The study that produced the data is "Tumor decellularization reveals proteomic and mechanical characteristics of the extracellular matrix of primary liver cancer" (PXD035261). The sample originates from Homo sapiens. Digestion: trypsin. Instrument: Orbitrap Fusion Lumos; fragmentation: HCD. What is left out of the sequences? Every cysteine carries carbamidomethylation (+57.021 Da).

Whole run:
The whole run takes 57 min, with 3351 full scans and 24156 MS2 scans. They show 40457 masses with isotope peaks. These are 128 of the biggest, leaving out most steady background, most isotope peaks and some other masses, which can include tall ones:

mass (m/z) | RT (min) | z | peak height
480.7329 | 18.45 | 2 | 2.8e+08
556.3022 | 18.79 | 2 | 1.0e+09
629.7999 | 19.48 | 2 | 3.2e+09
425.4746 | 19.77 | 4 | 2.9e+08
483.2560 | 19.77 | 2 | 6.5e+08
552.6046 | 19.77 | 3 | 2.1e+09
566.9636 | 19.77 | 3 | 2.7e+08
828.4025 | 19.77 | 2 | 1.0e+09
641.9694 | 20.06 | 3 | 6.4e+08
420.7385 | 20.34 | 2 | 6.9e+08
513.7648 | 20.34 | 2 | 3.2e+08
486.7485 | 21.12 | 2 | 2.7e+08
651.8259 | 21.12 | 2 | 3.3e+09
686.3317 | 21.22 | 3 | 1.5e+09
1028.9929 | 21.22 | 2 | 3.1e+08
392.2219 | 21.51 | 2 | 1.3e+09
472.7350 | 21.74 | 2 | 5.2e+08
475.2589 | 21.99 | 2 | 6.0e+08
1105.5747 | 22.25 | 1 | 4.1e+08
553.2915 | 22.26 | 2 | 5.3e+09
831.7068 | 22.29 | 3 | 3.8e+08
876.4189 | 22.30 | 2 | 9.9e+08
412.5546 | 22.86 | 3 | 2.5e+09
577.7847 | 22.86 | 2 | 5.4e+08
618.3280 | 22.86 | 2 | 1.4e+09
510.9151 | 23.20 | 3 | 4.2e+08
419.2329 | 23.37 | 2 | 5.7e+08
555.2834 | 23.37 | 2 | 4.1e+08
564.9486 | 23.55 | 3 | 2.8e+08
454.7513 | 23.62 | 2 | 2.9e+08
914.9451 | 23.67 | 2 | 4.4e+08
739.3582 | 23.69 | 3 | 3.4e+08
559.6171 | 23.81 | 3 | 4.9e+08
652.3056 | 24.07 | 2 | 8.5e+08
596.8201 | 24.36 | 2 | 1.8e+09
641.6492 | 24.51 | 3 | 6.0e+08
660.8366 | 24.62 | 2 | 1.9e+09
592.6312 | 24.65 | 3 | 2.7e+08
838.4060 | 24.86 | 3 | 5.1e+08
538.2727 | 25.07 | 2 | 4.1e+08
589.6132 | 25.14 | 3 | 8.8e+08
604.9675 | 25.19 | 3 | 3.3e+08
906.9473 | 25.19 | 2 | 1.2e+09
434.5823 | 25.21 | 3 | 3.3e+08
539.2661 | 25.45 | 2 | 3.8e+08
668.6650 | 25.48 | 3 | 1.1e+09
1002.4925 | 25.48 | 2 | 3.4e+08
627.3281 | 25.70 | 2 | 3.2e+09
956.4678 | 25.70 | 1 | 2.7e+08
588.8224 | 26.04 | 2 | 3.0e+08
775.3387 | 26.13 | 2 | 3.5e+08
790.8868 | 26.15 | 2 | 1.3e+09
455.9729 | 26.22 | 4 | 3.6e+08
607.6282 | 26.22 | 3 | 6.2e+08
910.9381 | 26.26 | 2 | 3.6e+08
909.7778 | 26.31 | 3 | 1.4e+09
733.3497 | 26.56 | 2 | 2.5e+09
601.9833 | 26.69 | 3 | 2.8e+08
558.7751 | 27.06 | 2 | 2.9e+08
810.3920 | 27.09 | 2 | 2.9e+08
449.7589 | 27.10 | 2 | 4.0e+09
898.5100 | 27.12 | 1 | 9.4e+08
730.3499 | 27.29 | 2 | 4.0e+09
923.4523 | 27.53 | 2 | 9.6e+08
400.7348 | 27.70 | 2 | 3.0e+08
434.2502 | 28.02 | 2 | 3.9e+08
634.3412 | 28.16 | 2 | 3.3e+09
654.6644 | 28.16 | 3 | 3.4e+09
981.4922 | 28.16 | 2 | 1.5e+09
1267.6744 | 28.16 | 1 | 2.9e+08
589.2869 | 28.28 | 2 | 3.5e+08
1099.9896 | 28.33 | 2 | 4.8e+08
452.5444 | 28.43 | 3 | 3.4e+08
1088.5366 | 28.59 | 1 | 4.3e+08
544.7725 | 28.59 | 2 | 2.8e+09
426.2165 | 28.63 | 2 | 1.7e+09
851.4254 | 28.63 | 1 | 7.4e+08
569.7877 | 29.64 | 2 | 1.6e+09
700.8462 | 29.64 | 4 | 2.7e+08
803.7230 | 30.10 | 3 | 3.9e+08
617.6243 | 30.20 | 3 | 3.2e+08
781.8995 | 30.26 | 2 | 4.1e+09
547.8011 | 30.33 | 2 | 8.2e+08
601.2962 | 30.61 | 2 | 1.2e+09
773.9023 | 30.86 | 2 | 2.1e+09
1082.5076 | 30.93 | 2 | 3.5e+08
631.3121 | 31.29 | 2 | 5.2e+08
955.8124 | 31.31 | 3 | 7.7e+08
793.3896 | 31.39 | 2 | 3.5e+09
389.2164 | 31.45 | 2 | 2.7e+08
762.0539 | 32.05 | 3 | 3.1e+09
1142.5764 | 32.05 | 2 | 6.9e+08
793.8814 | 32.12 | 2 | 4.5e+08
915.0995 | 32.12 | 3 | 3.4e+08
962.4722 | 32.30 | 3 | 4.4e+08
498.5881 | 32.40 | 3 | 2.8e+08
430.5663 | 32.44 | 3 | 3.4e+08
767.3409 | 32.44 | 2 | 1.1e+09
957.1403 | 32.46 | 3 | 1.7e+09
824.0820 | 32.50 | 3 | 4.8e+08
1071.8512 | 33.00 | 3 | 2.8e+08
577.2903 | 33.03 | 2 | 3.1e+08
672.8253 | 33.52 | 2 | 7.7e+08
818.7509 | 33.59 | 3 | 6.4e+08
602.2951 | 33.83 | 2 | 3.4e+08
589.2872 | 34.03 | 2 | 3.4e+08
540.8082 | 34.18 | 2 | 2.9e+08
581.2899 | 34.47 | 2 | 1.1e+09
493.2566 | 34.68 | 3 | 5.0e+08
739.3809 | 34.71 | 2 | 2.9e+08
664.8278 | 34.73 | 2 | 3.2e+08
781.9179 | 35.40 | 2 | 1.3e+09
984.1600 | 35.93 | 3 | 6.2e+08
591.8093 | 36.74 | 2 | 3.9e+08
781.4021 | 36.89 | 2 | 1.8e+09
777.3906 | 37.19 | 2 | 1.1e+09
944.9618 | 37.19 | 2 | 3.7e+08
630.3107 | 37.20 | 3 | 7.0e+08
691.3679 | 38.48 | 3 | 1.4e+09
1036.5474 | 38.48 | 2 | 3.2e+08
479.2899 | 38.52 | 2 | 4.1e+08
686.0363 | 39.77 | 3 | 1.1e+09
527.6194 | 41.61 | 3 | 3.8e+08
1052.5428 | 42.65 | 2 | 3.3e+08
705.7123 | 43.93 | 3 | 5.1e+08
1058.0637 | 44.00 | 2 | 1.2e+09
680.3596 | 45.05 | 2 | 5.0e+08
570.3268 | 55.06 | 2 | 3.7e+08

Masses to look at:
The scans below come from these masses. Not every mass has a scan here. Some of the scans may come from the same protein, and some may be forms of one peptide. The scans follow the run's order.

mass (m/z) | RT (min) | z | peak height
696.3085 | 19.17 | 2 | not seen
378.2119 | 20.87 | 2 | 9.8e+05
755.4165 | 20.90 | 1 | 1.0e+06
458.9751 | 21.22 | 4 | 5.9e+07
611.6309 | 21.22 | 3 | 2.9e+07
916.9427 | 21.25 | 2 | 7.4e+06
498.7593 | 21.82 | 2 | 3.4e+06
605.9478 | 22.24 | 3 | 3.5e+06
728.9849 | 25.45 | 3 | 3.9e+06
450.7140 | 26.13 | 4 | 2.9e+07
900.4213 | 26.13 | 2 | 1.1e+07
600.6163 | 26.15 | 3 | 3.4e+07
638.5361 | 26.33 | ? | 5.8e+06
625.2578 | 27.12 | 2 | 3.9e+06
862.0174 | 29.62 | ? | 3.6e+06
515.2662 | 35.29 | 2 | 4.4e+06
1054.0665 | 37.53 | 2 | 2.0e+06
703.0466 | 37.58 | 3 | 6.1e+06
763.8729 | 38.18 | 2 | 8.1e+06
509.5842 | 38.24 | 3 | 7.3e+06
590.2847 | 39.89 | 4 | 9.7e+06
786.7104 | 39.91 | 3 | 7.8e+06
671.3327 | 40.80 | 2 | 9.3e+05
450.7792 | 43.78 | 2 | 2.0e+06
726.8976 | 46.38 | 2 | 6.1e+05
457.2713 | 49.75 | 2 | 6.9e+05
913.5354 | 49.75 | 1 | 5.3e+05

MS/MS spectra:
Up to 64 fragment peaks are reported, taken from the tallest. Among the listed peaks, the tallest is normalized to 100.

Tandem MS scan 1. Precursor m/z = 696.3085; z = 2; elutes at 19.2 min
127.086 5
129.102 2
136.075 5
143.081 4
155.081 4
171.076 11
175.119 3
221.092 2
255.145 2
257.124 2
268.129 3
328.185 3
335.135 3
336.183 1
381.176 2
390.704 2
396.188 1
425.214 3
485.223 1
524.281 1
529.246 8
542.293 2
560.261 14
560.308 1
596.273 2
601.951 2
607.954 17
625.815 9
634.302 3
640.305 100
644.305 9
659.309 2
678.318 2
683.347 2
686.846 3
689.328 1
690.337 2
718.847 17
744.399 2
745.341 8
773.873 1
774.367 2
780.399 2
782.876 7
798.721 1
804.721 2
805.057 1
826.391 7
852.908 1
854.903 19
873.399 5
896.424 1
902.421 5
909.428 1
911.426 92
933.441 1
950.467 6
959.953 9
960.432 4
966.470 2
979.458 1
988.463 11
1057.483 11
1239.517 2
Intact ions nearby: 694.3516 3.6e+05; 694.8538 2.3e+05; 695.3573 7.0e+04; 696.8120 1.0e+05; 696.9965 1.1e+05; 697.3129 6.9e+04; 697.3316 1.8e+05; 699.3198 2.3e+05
Possible peptides:
1) YGNPSQGQPCQR - strong
Source protein: Basement membrane-specific heparan sulfate proteoglycan core protein (HSPG2, P98160)
Fragment ions: 136.075 [Imm-Y] | 175.119 [y1] | 221.092 [b2] | 335.135 [b3] | 529.246 [y9(2+)] | 560.261 [y4] | 745.341 [y6] | 873.399 [y7] | 960.432 [y8] | 1057.483 [y9]

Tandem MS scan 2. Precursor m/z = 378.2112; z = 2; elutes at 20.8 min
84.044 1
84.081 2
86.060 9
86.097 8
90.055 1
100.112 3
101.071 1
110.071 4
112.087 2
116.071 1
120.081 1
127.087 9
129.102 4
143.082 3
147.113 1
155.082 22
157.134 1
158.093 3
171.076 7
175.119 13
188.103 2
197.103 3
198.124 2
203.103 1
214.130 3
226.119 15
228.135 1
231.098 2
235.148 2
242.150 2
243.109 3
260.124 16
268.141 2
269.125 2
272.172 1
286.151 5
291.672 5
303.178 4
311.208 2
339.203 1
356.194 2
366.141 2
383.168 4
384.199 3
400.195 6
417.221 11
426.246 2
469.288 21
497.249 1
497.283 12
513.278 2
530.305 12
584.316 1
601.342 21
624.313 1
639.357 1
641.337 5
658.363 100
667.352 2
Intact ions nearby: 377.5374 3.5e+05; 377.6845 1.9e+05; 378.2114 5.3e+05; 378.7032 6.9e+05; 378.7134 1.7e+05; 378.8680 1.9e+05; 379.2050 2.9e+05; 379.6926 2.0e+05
Possible peptides:
1) PGALNQR - very strong
Source protein: Basement membrane-specific heparan sulfate proteoglycan core protein (HSPG2, P98160)
Fragment ions: 84.044 [Imm-Q-17] | 86.097 [Imm-L/I] | 101.071 [Imm-Q] | 112.087 [Imm-R-17] | 127.087 [a2] | 155.082 [b2] | 158.093 [y1-17] | 175.119 [y1] | 198.124 [a3] | 226.119 [b3] | 228.135 [int(LN)] | 242.150 [int(GAL)] | 243.109 [int(NQ)] | 286.151 [y2-17] | 303.178 [y2] | 311.208 [a4] | 339.203 [b4] | 356.194 [int(LNQ)] | 400.195 [y3-17] | 417.221 [y3] | 513.278 [y4-17] | 530.305 [y4] | 584.316 [y5-17] | 601.342 [y5] | 641.337 [y6-17] | 658.363 [y6]

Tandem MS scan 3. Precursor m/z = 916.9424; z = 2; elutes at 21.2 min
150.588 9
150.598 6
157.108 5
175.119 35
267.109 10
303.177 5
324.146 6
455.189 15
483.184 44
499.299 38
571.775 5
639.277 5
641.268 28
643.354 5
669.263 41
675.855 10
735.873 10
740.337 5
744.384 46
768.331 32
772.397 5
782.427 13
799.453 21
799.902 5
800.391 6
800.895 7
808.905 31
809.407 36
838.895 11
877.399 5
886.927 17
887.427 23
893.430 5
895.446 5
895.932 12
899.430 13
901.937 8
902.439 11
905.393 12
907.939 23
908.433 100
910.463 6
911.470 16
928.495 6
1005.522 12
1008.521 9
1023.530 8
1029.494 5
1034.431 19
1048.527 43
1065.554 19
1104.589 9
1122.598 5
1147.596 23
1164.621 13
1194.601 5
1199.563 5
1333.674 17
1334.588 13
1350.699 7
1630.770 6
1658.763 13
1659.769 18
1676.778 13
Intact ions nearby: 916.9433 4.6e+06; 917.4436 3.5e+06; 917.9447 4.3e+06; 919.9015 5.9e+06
Possible peptides:
1) SEEHWVHESGRPVQR - very strong
Source protein: Basement membrane-specific heparan sulfate proteoglycan core protein (HSPG2, P98160)
Fragment ions: 157.108 [y1-18] | 175.119 [y1] | 267.109 [int(EH)] | 303.177 [y2] | 324.146 [int(HW)] | 455.189 [a4] | 483.184 [b4] | 499.299 [y4] | 641.268 [a5] | 669.263 [b5] | 675.855 [y11(2+)] | 735.873 [y12-17(2+)] | 740.337 [a6] | 744.384 [y12(2+)] | 768.331 [b6] | 782.427 [y7-17] | 799.453 [y7] | 799.902 [y13-18(2+)] | 800.391 [y13-17(2+)] | 800.895 [y13-17(2+)+i] | 808.905 [y13(2+)] | 809.407 [y13(2+)+i] | 877.399 [a7] | 905.393 [b7] | 907.939 [parent-18(2+)] | 908.433 [parent-17(2+)] | 911.470 [y8-17] | 928.495 [y8] | 1034.431 [b8] | 1048.527 [y9-17] | 1065.554 [y9] | 1147.596 [y10-17] | 1164.621 [y10] | 1333.674 [y11-17] | 1334.588 [b11] | 1350.699 [y11] | 1630.770 [a14] | 1658.763 [b14] | 1659.769 [b14+i]

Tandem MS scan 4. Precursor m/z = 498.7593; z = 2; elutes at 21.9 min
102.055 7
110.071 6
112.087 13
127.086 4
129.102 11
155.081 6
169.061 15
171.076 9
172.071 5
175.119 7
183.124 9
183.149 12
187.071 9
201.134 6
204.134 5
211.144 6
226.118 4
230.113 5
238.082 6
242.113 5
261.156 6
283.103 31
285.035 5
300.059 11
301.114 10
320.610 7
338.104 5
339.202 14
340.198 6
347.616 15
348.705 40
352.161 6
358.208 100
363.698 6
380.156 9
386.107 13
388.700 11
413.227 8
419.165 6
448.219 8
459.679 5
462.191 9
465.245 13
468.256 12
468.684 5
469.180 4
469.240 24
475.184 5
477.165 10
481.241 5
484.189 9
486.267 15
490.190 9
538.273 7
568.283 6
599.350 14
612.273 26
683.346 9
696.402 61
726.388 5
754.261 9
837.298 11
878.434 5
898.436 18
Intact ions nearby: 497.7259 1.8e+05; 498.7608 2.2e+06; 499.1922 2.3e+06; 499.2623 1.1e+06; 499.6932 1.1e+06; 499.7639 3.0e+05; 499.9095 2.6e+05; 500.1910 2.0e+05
Possible peptides:
1) EGNPIQPGGK - very strong
Source protein: Basement membrane-specific heparan sulfate proteoglycan core protein (HSPG2, P98160)
Fragment ions: 102.055 [a1] | 127.086 [int(PG-28)] | 129.102 [y1-18] | 155.081 [int(PG)] | 169.061 [b2-18] | 172.071 [int(GN)] | 183.149 [int(PI-28)] | 187.071 [b2] | 204.134 [y2] | 211.144 [int(PI)] | 226.118 [int(QP)] | 261.156 [y3] | 283.103 [b3-18] | 301.114 [b3] | 339.202 [int(PIQ)] | 340.198 [y4-18] | 348.705 [y7(2+)] | 358.208 [y4] | 380.156 [b4-18] | 469.240 [y5-17] | 486.267 [y5] | 599.350 [y6] | 696.402 [y7]

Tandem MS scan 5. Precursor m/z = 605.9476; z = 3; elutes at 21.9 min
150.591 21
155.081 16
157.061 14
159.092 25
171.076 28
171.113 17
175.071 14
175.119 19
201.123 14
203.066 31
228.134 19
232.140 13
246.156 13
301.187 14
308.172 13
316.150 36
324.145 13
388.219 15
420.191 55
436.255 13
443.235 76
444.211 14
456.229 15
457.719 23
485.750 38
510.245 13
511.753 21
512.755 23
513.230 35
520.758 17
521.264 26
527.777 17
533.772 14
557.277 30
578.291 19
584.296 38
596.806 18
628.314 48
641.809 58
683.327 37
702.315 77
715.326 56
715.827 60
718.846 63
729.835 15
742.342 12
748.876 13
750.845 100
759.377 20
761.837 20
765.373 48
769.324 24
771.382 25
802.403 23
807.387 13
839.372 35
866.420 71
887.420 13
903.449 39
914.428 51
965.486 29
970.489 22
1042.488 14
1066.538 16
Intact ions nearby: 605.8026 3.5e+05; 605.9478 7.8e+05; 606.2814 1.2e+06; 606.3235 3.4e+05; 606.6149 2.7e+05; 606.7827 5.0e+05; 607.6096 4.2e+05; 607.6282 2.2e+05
Possible peptides:
1) SDIAM[Oxidation]DTTVTHATSHGR - very strong
Source protein: Basement membrane-specific heparan sulfate proteoglycan core protein (HSPG2, P98160)
Fragment ions: 175.071 [a2] | 175.119 [y1] | 203.066 [b2] | 232.140 [y2] | 316.150 [b3] | 456.229 [y4] | 533.772 [y10(2+)] | 557.277 [y5] | 584.296 [y11(2+)] | 628.314 [y6] | 641.809 [y12(2+)] | 683.327 [y13-64(2+)] | 715.326 [y13(2+)] | 715.827 [y13(2+)+i] | 718.846 [y14-64(2+)] | 750.845 [y14(2+)] | 765.373 [y7] | 807.387 [y15(2+)] | 866.420 [y8] | 965.486 [y9] | 1066.538 [y10]

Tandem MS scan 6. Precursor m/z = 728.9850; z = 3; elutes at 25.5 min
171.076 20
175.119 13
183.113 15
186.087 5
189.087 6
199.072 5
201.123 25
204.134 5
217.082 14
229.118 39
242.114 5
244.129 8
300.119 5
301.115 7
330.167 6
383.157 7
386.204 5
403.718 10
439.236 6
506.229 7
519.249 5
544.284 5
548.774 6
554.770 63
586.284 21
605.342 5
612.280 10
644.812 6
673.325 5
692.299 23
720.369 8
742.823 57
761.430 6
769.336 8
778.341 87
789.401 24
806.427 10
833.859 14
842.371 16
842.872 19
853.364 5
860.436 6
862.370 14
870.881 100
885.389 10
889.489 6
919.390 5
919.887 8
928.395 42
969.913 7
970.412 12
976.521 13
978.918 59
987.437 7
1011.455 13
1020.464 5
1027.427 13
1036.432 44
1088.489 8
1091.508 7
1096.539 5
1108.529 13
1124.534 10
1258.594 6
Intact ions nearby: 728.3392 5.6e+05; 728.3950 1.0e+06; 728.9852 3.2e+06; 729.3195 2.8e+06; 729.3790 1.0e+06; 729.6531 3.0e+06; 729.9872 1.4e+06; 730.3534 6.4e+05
Possible peptides:
1) LDTDGQATCDACAPGYTGRR - very strong
Source protein: Basement membrane-specific heparan sulfate proteoglycan core protein (HSPG2, P98160)
Fragment ions: 175.119 [y1] | 186.087 [int(GQ)] | 189.087 [int(DT-28)] | 199.072 [int(DT-18)] | 201.123 [a2] | 217.082 [int(DT)] | 229.118 [b2] | 301.115 [int(DGQ)] | 330.167 [b3] | 403.718 [y7(2+)] | 439.236 [y8(2+)] | 519.249 [y9(2+)] | 554.770 [y10(2+)] | 612.280 [y11(2+)] | 692.299 [y12(2+)] | 742.823 [y13(2+)] | 769.336 [y14-18(2+)] | 778.341 [y14(2+)] | 789.401 [y7-17] | 806.427 [y7] | 833.859 [y15-17(2+)] | 842.371 [y15(2+)] | 842.872 [y15(2+)+i] | 860.436 [y8-17] | 862.370 [y16-17(2+)] | 870.881 [y16(2+)] | 919.390 [y17-18(2+)] | 919.887 [y17-17(2+)] | 928.395 [y17(2+)] | 969.913 [y18-18(2+)] | 970.412 [y18-17(2+)] | 978.918 [y18(2+)] | 1020.464 [y9-17] | 1027.427 [y19-18(2+)] | 1036.432 [y19(2+)] | 1091.508 [y10-17] | 1108.529 [y10]

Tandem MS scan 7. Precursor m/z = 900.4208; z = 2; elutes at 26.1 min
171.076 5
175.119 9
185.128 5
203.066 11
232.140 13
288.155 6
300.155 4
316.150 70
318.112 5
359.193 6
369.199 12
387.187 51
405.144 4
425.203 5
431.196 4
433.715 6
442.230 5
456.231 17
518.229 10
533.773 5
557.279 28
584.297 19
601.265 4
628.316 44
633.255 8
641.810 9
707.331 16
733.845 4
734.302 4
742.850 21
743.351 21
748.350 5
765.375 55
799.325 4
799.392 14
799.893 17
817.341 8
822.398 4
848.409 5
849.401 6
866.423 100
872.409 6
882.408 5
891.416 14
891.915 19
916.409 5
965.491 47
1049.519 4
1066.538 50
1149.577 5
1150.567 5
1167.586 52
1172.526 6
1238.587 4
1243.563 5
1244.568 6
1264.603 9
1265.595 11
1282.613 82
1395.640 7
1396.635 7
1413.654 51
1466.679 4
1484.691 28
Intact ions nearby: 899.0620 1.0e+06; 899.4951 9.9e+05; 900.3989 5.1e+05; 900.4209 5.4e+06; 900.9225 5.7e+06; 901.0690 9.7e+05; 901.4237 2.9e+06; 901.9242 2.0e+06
Relative to scan 5, this peptide measures about 15.99 Da lighter. The peaks in common include that scan's y6, y7, y8, y9, y10, y10(2+), y11(2+) and y12(2+). Moved by the same mass, divided by the ion's charge: scan 5's y13(2+) to 707.331, y14(2+) to 742.850, y15(2+) to 799.392.
Possible peptides:
1) SDIAMDTTVTHATSHGR - very strong
Source protein: Basement membrane-specific heparan sulfate proteoglycan core protein (HSPG2, P98160)
Fragment ions: 175.119 [y1] | 185.128 [int(IA)] | 203.066 [b2] | 232.140 [y2] | 288.155 [a3] | 300.155 [int(DIA)] | 316.150 [b3] | 318.112 [int(AMD)] | 359.193 [a4] | 369.199 [y3] | 387.187 [b4] | 425.203 [y8-17(2+)] | 431.196 [int(DIAM)] | 433.715 [y8(2+)] | 456.231 [y4] | 518.229 [b5] | 533.773 [y10(2+)] | 557.279 [y5] | 584.297 [y11(2+)] | 628.316 [y6] | 633.255 [b6] | 641.810 [y12(2+)] | 707.331 [y13(2+)] | 733.845 [y14-18(2+)] | 734.302 [b7] | 742.850 [y14(2+)] | 743.351 [y14(2+)+i] | 748.350 [y7-17] | 765.375 [y7] | 799.392 [y15(2+)] | 799.893 [y15(2+)+i] | 817.341 [b8-18] | 848.409 [y8-18] | 849.401 [y8-17] | 866.423 [y8] | 891.416 [parent-18(2+)] | 891.915 [parent-17(2+)] | 916.409 [b9-18] | 965.491 [y9] | 1049.519 [y10-17] | 1066.538 [y10] | 1149.577 [y11-18] | 1150.567 [y11-17] | 1167.586 [y11] | 1172.526 [b11] | 1243.563 [b12] | 1244.568 [b12+i] | 1264.603 [y12-18] | 1265.595 [y12-17] | 1282.613 [y12] | 1395.640 [y13-18] | 1396.635 [y13-17] | 1413.654 [y13] | 1466.679 [y14-18] | 1484.691 [y14]

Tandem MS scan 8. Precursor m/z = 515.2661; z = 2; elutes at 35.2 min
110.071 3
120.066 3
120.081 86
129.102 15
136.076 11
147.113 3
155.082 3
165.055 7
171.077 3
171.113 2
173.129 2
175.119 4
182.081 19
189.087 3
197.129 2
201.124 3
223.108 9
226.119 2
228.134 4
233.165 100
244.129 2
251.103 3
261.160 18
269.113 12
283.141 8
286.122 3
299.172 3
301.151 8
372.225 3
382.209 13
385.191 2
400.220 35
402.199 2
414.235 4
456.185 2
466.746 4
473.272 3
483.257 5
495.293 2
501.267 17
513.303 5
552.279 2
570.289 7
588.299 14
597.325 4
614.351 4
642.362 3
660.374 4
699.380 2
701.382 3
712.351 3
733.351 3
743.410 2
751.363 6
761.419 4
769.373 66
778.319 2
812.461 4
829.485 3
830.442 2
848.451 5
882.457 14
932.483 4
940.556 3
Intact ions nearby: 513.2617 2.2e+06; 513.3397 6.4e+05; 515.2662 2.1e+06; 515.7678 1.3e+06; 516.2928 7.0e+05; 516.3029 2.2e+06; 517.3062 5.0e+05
Possible peptides:
1) FLGDKVTSY - very strong
Source protein: Basement membrane-specific heparan sulfate proteoglycan core protein (HSPG2, P98160)
Fragment ions: 120.081 [Imm-F] | 136.076 [Imm-Y] | 171.077 [int(TS-18)] | 171.113 [int(LG)] | 173.129 [int(VT-28)] | 182.081 [y1] | 189.087 [int(TS)] | 201.124 [int(VT)] | 233.165 [a2] | 244.129 [int(DK)] | 251.103 [y2-18] | 261.160 [b2] | 269.113 [y2] | 301.151 [int(GDK)] | 385.191 [y7(2+)] | 400.220 [int(GDKV)] | 414.235 [int(LGDK)] | 597.325 [y5] | 642.362 [b6-18] | 660.374 [b6] | 712.351 [y6] | 743.410 [b7-18] | 751.363 [y7-18] | 761.419 [b7] | 769.373 [y7] | 830.442 [b8-18] | 848.451 [b8] | 882.457 [y8]

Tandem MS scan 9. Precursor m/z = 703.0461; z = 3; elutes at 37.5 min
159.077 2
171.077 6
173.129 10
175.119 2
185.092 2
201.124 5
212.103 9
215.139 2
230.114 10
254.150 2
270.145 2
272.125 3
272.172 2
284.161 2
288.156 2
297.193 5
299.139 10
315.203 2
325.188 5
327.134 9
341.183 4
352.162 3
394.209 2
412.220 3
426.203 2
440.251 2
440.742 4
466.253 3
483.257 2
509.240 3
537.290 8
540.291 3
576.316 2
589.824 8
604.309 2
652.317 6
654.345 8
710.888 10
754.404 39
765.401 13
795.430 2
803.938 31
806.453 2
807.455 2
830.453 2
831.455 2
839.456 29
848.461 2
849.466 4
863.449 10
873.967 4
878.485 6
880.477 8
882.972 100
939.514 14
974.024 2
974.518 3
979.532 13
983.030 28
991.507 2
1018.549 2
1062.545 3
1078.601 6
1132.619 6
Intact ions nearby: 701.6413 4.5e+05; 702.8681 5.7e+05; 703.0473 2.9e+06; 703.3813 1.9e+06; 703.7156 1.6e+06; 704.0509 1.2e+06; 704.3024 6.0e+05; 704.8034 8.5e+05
Possible peptides:
1) AASISAVSLEVAQPGPSNRPR - very strong
Source protein: Basement membrane-specific heparan sulfate proteoglycan core protein (HSPG2, P98160)
Fragment ions: 159.077 [int(AS)] | 173.129 [int(SI-28)] | 175.119 [y1] | 185.092 [int(PS)] | 201.124 [int(SI)] | 212.103 [b3-18] | 230.114 [b3] | 270.145 [int(SIS-18)] | 272.172 [y2] | 288.156 [int(SIS)] | 325.188 [b4-18] | 412.220 [b5-18] | 440.742 [y8(2+)] | 483.257 [b6-18] | 540.291 [y10(2+)] | 589.824 [y11(2+)] | 654.345 [y12(2+)] | 710.888 [y13(2+)] | 754.404 [y14(2+)] | 795.430 [y15-17(2+)] | 803.938 [y15(2+)] | 830.453 [y16-18(2+)] | 839.456 [y16(2+)] | 863.449 [y8-17] | 873.967 [y17-18(2+)] | 880.477 [y8] | 882.972 [y17(2+)] | 939.514 [y18(2+)] | 974.024 [y19-18(2+)] | 974.518 [y19-17(2+)] | 983.030 [y19(2+)] | 991.507 [y9-17] | 1018.549 [y20(2+)] | 1062.545 [y10-17]

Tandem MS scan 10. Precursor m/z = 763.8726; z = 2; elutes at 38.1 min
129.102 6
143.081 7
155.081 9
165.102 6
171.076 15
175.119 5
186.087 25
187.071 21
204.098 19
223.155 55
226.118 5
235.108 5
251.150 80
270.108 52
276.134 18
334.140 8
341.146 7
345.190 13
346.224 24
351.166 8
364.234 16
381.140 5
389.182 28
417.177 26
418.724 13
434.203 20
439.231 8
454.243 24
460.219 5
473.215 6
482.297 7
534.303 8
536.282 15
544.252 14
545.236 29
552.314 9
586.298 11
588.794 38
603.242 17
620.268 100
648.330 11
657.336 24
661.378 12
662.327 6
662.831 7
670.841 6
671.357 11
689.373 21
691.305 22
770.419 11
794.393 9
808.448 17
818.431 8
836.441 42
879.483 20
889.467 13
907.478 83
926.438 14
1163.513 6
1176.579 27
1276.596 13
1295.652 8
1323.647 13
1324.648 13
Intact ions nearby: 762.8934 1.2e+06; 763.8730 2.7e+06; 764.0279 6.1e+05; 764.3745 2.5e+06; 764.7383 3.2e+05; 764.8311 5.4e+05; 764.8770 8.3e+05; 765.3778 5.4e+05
Possible peptides:
1) HLISTHFAPGDFQG - very strong
Source protein: Basement membrane-specific heparan sulfate proteoglycan core protein (HSPG2, P98160)
Fragment ions: 155.081 [int(PG)] | 186.087 [y2-18] | 187.071 [y2-17] | 204.098 [y2] | 223.155 [a2] | 226.118 [int(APG)] | 251.150 [b2] | 270.108 [int(PGD)] | 276.134 [int(FQ)] | 334.140 [y3-17] | 341.146 [int(APGD)] | 346.224 [b3-18] | 351.166 [y3] | 364.234 [b3] | 417.177 [int(PGDF)] | 418.724 [b7(2+)] | 439.231 [int(ISTH)] | 454.243 [b8(2+)] | 473.215 [int(STHF)] | 534.303 [b5-18] | 545.236 [int(PGDFQ)] | 552.314 [b5] | 588.794 [b11(2+)] | 603.242 [y6-17] | 620.268 [y6] | 661.378 [a6] | 662.327 [b12(2+)] | 662.831 [b12(2+)+i] | 671.357 [b6-18] | 689.373 [b6] | 691.305 [y7] | 808.448 [a7] | 818.431 [b7-18] | 836.441 [b7] | 879.483 [a8] | 889.467 [b8-18] | 907.478 [b8] | 1163.513 [y11] | 1176.579 [b11] | 1276.596 [y12] | 1295.652 [a12] | 1323.647 [b12] | 1324.648 [b12+i]

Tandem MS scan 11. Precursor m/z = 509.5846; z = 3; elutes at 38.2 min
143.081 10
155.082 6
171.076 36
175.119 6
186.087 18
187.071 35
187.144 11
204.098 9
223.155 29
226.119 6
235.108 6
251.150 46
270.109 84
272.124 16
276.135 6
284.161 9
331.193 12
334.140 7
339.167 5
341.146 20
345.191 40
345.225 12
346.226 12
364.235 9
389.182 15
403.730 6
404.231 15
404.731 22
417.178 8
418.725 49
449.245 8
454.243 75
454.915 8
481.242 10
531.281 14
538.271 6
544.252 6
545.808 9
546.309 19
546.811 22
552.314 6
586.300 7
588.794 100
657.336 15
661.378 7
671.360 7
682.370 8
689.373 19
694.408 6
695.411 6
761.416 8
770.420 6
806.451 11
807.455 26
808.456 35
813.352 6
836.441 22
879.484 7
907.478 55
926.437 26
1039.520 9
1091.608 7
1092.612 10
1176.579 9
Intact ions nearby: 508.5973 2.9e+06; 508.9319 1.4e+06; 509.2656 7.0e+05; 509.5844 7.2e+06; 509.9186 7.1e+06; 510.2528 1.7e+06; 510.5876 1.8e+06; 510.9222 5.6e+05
Same neutral mass as scan 10, in a different charge state and at about the same time. The peaks in common include that scan's b6, b7, b7(2+), b8, b8(2+), b11, b11(2+) and y2.
Possible peptides:
1) HLISTHFAPGDFQG - very strong
Source protein: Basement membrane-specific heparan sulfate proteoglycan core protein (HSPG2, P98160)
Fragment ions: 155.082 [int(PG)] | 186.087 [y2-18] | 187.071 [y2-17] | 204.098 [y2] | 223.155 [a2] | 226.119 [int(APG)] | 251.150 [b2] | 270.109 [int(PGD)] | 276.135 [int(FQ)] | 334.140 [y3-17] | 341.146 [int(APGD)] | 345.191 [b6(2+)] | 346.226 [b3-18] | 364.235 [b3] | 417.178 [int(PGDF)] | 418.725 [b7(2+)] | 454.243 [b8(2+)] | 531.281 [b10(2+)] | 552.314 [b5] | 588.794 [b11(2+)] | 661.378 [a6] | 671.360 [b6-18] | 689.373 [b6] | 836.441 [b7] | 879.484 [a8] | 907.478 [b8] | 1176.579 [b11]

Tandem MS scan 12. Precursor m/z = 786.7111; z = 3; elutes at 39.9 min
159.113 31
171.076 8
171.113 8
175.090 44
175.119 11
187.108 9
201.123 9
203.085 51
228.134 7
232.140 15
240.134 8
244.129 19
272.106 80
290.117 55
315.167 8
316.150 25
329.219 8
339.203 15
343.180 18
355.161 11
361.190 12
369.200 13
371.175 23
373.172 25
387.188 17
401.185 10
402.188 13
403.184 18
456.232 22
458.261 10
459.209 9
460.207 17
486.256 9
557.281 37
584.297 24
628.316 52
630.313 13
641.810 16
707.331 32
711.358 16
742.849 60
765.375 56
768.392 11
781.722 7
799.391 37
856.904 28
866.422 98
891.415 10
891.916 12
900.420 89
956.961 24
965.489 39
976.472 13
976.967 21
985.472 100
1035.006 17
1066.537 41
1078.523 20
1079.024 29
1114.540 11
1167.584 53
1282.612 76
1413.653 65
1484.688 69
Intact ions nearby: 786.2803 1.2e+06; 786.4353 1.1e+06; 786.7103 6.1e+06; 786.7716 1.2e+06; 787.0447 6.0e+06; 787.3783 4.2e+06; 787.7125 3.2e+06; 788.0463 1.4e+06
Compared with scan 7, the neutral mass is about 558.28 Da heavier. Shared peaks include scan 7's y11(2+), y12, y12(2+), y13, y13(2+), y14, y14(2+) and y15(2+).
Possible peptides:
1) MASVGLSDIAMDTTVTHATSHGR - very strong
Source protein: Basement membrane-specific heparan sulfate proteoglycan core protein (HSPG2, P98160)
Fragment ions: 159.113 [int(SV-28)] | 171.113 [int(GL)] | 175.090 [a2] | 175.119 [y1] | 187.108 [int(SV)] | 201.123 [int(LS)] | 203.085 [b2] | 232.140 [y2] | 244.129 [int(SVG)] | 272.106 [b3-18] | 290.117 [b3] | 315.167 [int(ASVG)] | 316.150 [int(LSD)] | 369.200 [y3] | 371.175 [b4-18] | 373.172 [int(GLSD)] | 387.188 [int(SDIA)] | 456.232 [y4] | 557.281 [y5] | 584.297 [y11(2+)] | 628.316 [y6] | 641.810 [y12(2+)] | 707.331 [y13(2+)] | 742.849 [y14(2+)] | 765.375 [y7] | 799.391 [y15(2+)] | 856.904 [y16(2+)] | 866.422 [y8] | 891.415 [y17-18(2+)] | 891.916 [y17-18(2+)+i] | 900.420 [y17(2+)] | 956.961 [y18(2+)] | 965.489 [y9] | 976.472 [y19-18(2+)] | 976.967 [y19-17(2+)] | 985.472 [y19(2+)] | 1035.006 [y20(2+)] | 1066.537 [y10] | 1078.523 [y21(2+)] | 1079.024 [y21(2+)+i] | 1167.584 [y11] | 1282.612 [y12] | 1413.653 [y13] | 1484.688 [y14]

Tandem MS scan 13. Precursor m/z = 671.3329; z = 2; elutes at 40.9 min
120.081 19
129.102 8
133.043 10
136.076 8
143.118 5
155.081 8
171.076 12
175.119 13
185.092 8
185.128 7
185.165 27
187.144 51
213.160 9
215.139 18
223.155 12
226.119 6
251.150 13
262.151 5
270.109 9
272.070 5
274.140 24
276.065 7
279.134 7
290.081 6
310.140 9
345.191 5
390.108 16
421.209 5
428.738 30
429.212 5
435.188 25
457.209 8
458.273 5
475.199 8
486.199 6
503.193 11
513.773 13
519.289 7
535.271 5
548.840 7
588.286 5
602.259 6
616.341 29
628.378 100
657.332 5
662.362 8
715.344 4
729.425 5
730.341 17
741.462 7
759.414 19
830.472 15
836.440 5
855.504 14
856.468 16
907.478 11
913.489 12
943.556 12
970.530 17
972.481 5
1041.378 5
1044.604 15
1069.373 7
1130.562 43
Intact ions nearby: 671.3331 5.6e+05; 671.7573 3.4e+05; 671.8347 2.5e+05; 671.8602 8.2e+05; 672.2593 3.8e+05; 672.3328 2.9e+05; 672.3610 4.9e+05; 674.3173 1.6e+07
Relative to scan 10, the neutral mass is about 185.08 Da lighter. Shared peaks include that scan's b2, b7 and b8. Moved by the same mass: that scan's y6 to 435.188 (y4 here).
Possible peptides:
1) HLISTHFAPGDF - weak
Source protein: Basement membrane-specific heparan sulfate proteoglycan core protein (HSPG2, P98160), if the peptide is right
Fragment ions: 120.081 [Imm-F] | 223.155 [a2] | 251.150 [b2] | 345.191 [b6(2+)] | 435.188 [y4] | 836.440 [b7] | 907.478 [b8]

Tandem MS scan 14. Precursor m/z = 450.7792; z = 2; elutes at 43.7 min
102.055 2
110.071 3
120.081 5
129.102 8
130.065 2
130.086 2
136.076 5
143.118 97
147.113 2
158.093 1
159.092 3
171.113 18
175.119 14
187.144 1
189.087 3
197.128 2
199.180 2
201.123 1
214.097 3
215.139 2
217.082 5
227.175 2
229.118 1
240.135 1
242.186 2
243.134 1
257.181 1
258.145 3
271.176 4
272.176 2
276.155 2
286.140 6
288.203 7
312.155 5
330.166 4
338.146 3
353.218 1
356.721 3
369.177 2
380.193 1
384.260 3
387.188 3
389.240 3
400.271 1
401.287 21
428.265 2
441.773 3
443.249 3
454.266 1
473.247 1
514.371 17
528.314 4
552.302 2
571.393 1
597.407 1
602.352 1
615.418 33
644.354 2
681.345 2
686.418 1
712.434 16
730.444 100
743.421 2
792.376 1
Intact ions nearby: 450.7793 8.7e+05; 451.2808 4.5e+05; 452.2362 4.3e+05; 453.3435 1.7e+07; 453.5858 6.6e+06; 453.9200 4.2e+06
Possible peptides:
1) GIDTLLIR - very strong
Source protein: Basement membrane-specific heparan sulfate proteoglycan core protein (HSPG2, P98160)
Fragment ions: 143.118 [a2] | 158.093 [y1-17] | 171.113 [b2] | 175.119 [y1] | 187.144 [int(TL-28)] | 189.087 [int(DT-28)] | 197.128 [int(TL-18)] | 199.180 [int(LL-28)] | 201.123 [int(ID-28)] | 215.139 [int(TL)] | 217.082 [int(DT)] | 227.175 [int(LL)] | 229.118 [int(ID)] | 258.145 [a3] | 271.176 [y2-17] | 286.140 [b3] | 288.203 [y2] | 312.155 [int(IDT-18)] | 330.166 [int(IDT)] | 356.721 [y6-18(2+)] | 369.177 [b4-18] | 384.260 [y3-17] | 387.188 [b4] | 401.287 [y3] | 441.773 [parent-18(2+)] | 443.249 [int(IDTL)] | 514.371 [y4] | 597.407 [y5-18] | 615.418 [y5] | 712.434 [y6-18] | 730.444 [y6]

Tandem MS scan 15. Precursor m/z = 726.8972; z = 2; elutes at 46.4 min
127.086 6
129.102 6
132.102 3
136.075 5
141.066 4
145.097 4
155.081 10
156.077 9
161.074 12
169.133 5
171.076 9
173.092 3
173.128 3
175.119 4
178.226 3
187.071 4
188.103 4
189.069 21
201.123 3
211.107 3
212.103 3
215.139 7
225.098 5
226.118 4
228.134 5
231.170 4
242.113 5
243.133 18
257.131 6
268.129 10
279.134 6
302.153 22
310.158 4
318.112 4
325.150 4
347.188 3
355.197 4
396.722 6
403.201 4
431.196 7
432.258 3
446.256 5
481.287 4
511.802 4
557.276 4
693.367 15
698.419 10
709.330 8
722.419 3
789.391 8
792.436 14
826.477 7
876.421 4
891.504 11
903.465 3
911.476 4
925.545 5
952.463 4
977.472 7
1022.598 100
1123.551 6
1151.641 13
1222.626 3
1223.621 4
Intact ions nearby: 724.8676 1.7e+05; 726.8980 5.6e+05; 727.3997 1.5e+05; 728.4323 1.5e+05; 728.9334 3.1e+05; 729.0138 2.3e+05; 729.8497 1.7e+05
Possible peptides:
1) GMLEPVQRPDVVL - very strong
Source protein: Basement membrane-specific heparan sulfate proteoglycan core protein (HSPG2, P98160)
Fragment ions: 132.102 [y1] | 161.074 [a2] | 189.069 [b2] | 215.139 [int(LE-28)] | 228.134 [int(VQ)] | 231.170 [y2] | 243.133 [int(LE)] | 302.153 [b3] | 403.201 [a4] | 431.196 [b4] | 481.287 [int(PVQR)] | 511.802 [y9(2+)] | 693.367 [int(PVQRPD)] | 698.419 [y6] | 826.477 [y7] | 911.476 [b8] | 925.545 [y8] | 1022.598 [y9] | 1123.551 [b10] | 1151.641 [y10] | 1222.626 [b11] | 1223.621 [b11+i]

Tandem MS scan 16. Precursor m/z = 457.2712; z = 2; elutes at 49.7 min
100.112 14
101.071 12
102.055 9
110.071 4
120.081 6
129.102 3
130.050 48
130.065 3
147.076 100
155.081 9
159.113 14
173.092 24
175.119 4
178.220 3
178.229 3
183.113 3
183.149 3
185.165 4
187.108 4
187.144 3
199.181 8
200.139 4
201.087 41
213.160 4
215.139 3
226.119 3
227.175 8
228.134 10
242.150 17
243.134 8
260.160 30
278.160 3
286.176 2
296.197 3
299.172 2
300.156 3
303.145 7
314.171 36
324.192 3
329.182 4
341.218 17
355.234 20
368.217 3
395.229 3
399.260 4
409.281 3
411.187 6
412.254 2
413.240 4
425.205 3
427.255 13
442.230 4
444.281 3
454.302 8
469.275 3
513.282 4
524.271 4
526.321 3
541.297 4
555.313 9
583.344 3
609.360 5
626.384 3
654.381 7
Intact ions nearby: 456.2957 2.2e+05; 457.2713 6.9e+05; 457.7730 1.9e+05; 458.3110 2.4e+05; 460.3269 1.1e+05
Possible peptides:
1) AELLQVLQ - very strong
Source protein: Basement membrane-specific heparan sulfate proteoglycan core protein (HSPG2, P98160)
Fragment ions: 101.071 [Imm-Q] | 102.055 [Imm-E] | 130.050 [y1-17] | 147.076 [y1] | 173.092 [a2] | 185.165 [int(VL-28)] | 199.181 [int(LL-28)] | 200.139 [int(QV-28)] | 201.087 [b2] | 213.160 [int(VL)] | 227.175 [int(LL)] | 228.134 [int(QV)] | 242.150 [y2-18] | 243.134 [y2-17] | 260.160 [y2] | 286.176 [a3] | 314.171 [b3] | 341.218 [y3-18] | 355.234 [int(LLQ)] | 399.260 [a4] | 427.255 [b4] | 454.302 [int(LLQV)] | 469.275 [y4-18] | 555.313 [b5] | 583.344 [y5-17] | 626.384 [a6] | 654.381 [b6]

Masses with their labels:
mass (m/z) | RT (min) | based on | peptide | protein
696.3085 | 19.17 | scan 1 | YGNPSQGQPCQR | HSPG2
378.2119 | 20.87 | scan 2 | PGALNQR | HSPG2
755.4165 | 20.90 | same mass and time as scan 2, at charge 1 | PGALNQR | HSPG2
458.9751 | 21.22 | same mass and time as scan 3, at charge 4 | SEEHWVHESGRPVQR | HSPG2
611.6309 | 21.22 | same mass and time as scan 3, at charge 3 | SEEHWVHESGRPVQR | HSPG2
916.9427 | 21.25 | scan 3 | SEEHWVHESGRPVQR | HSPG2
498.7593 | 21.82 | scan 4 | EGNPIQPGGK | HSPG2
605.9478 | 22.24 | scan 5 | SDIAM[Oxidation]DTTVTHATSHGR | HSPG2
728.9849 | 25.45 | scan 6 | LDTDGQATCDACAPGYTGRR | HSPG2
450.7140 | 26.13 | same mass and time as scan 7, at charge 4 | SDIAMDTTVTHATSHGR | HSPG2
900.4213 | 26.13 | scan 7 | SDIAMDTTVTHATSHGR | HSPG2
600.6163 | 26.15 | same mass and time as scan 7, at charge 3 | SDIAMDTTVTHATSHGR | HSPG2
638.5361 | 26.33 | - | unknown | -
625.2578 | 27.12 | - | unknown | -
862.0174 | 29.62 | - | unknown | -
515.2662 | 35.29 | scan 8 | FLGDKVTSY | HSPG2
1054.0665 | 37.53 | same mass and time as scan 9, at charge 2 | AASISAVSLEVAQPGPSNRPR | HSPG2
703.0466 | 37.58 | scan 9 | AASISAVSLEVAQPGPSNRPR | HSPG2
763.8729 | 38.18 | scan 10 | HLISTHFAPGDFQG | HSPG2
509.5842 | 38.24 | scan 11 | HLISTHFAPGDFQG | HSPG2
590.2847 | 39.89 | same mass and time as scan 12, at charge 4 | MASVGLSDIAMDTTVTHATSHGR | HSPG2
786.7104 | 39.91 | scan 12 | MASVGLSDIAMDTTVTHATSHGR | HSPG2
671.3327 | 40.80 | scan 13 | HLISTHFAPGDF (uncertain) | HSPG2, if the peptide is right
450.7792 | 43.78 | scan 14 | GIDTLLIR | HSPG2
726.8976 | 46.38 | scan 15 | GMLEPVQRPDVVL | HSPG2
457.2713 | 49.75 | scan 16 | AELLQVLQ | HSPG2
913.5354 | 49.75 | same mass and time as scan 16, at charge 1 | AELLQVLQ | HSPG2

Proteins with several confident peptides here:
- Scans 1, 2, 3, 4, 5, 6, 7, 8, 9, 10, 11, 12, 14, 15 and 16: 13 peptides of Basement membrane-specific heparan sulfate proteoglycan core protein (HSPG2, P98160). These scans cover residues 625-637, 654-660, 665-687, 702-724, 831-850, 859-868, 997-1005, 1083-1090, 1254-1265, 1342-1355 and 1503-1523 of its 4391 residues. Scan 13 may belong here too.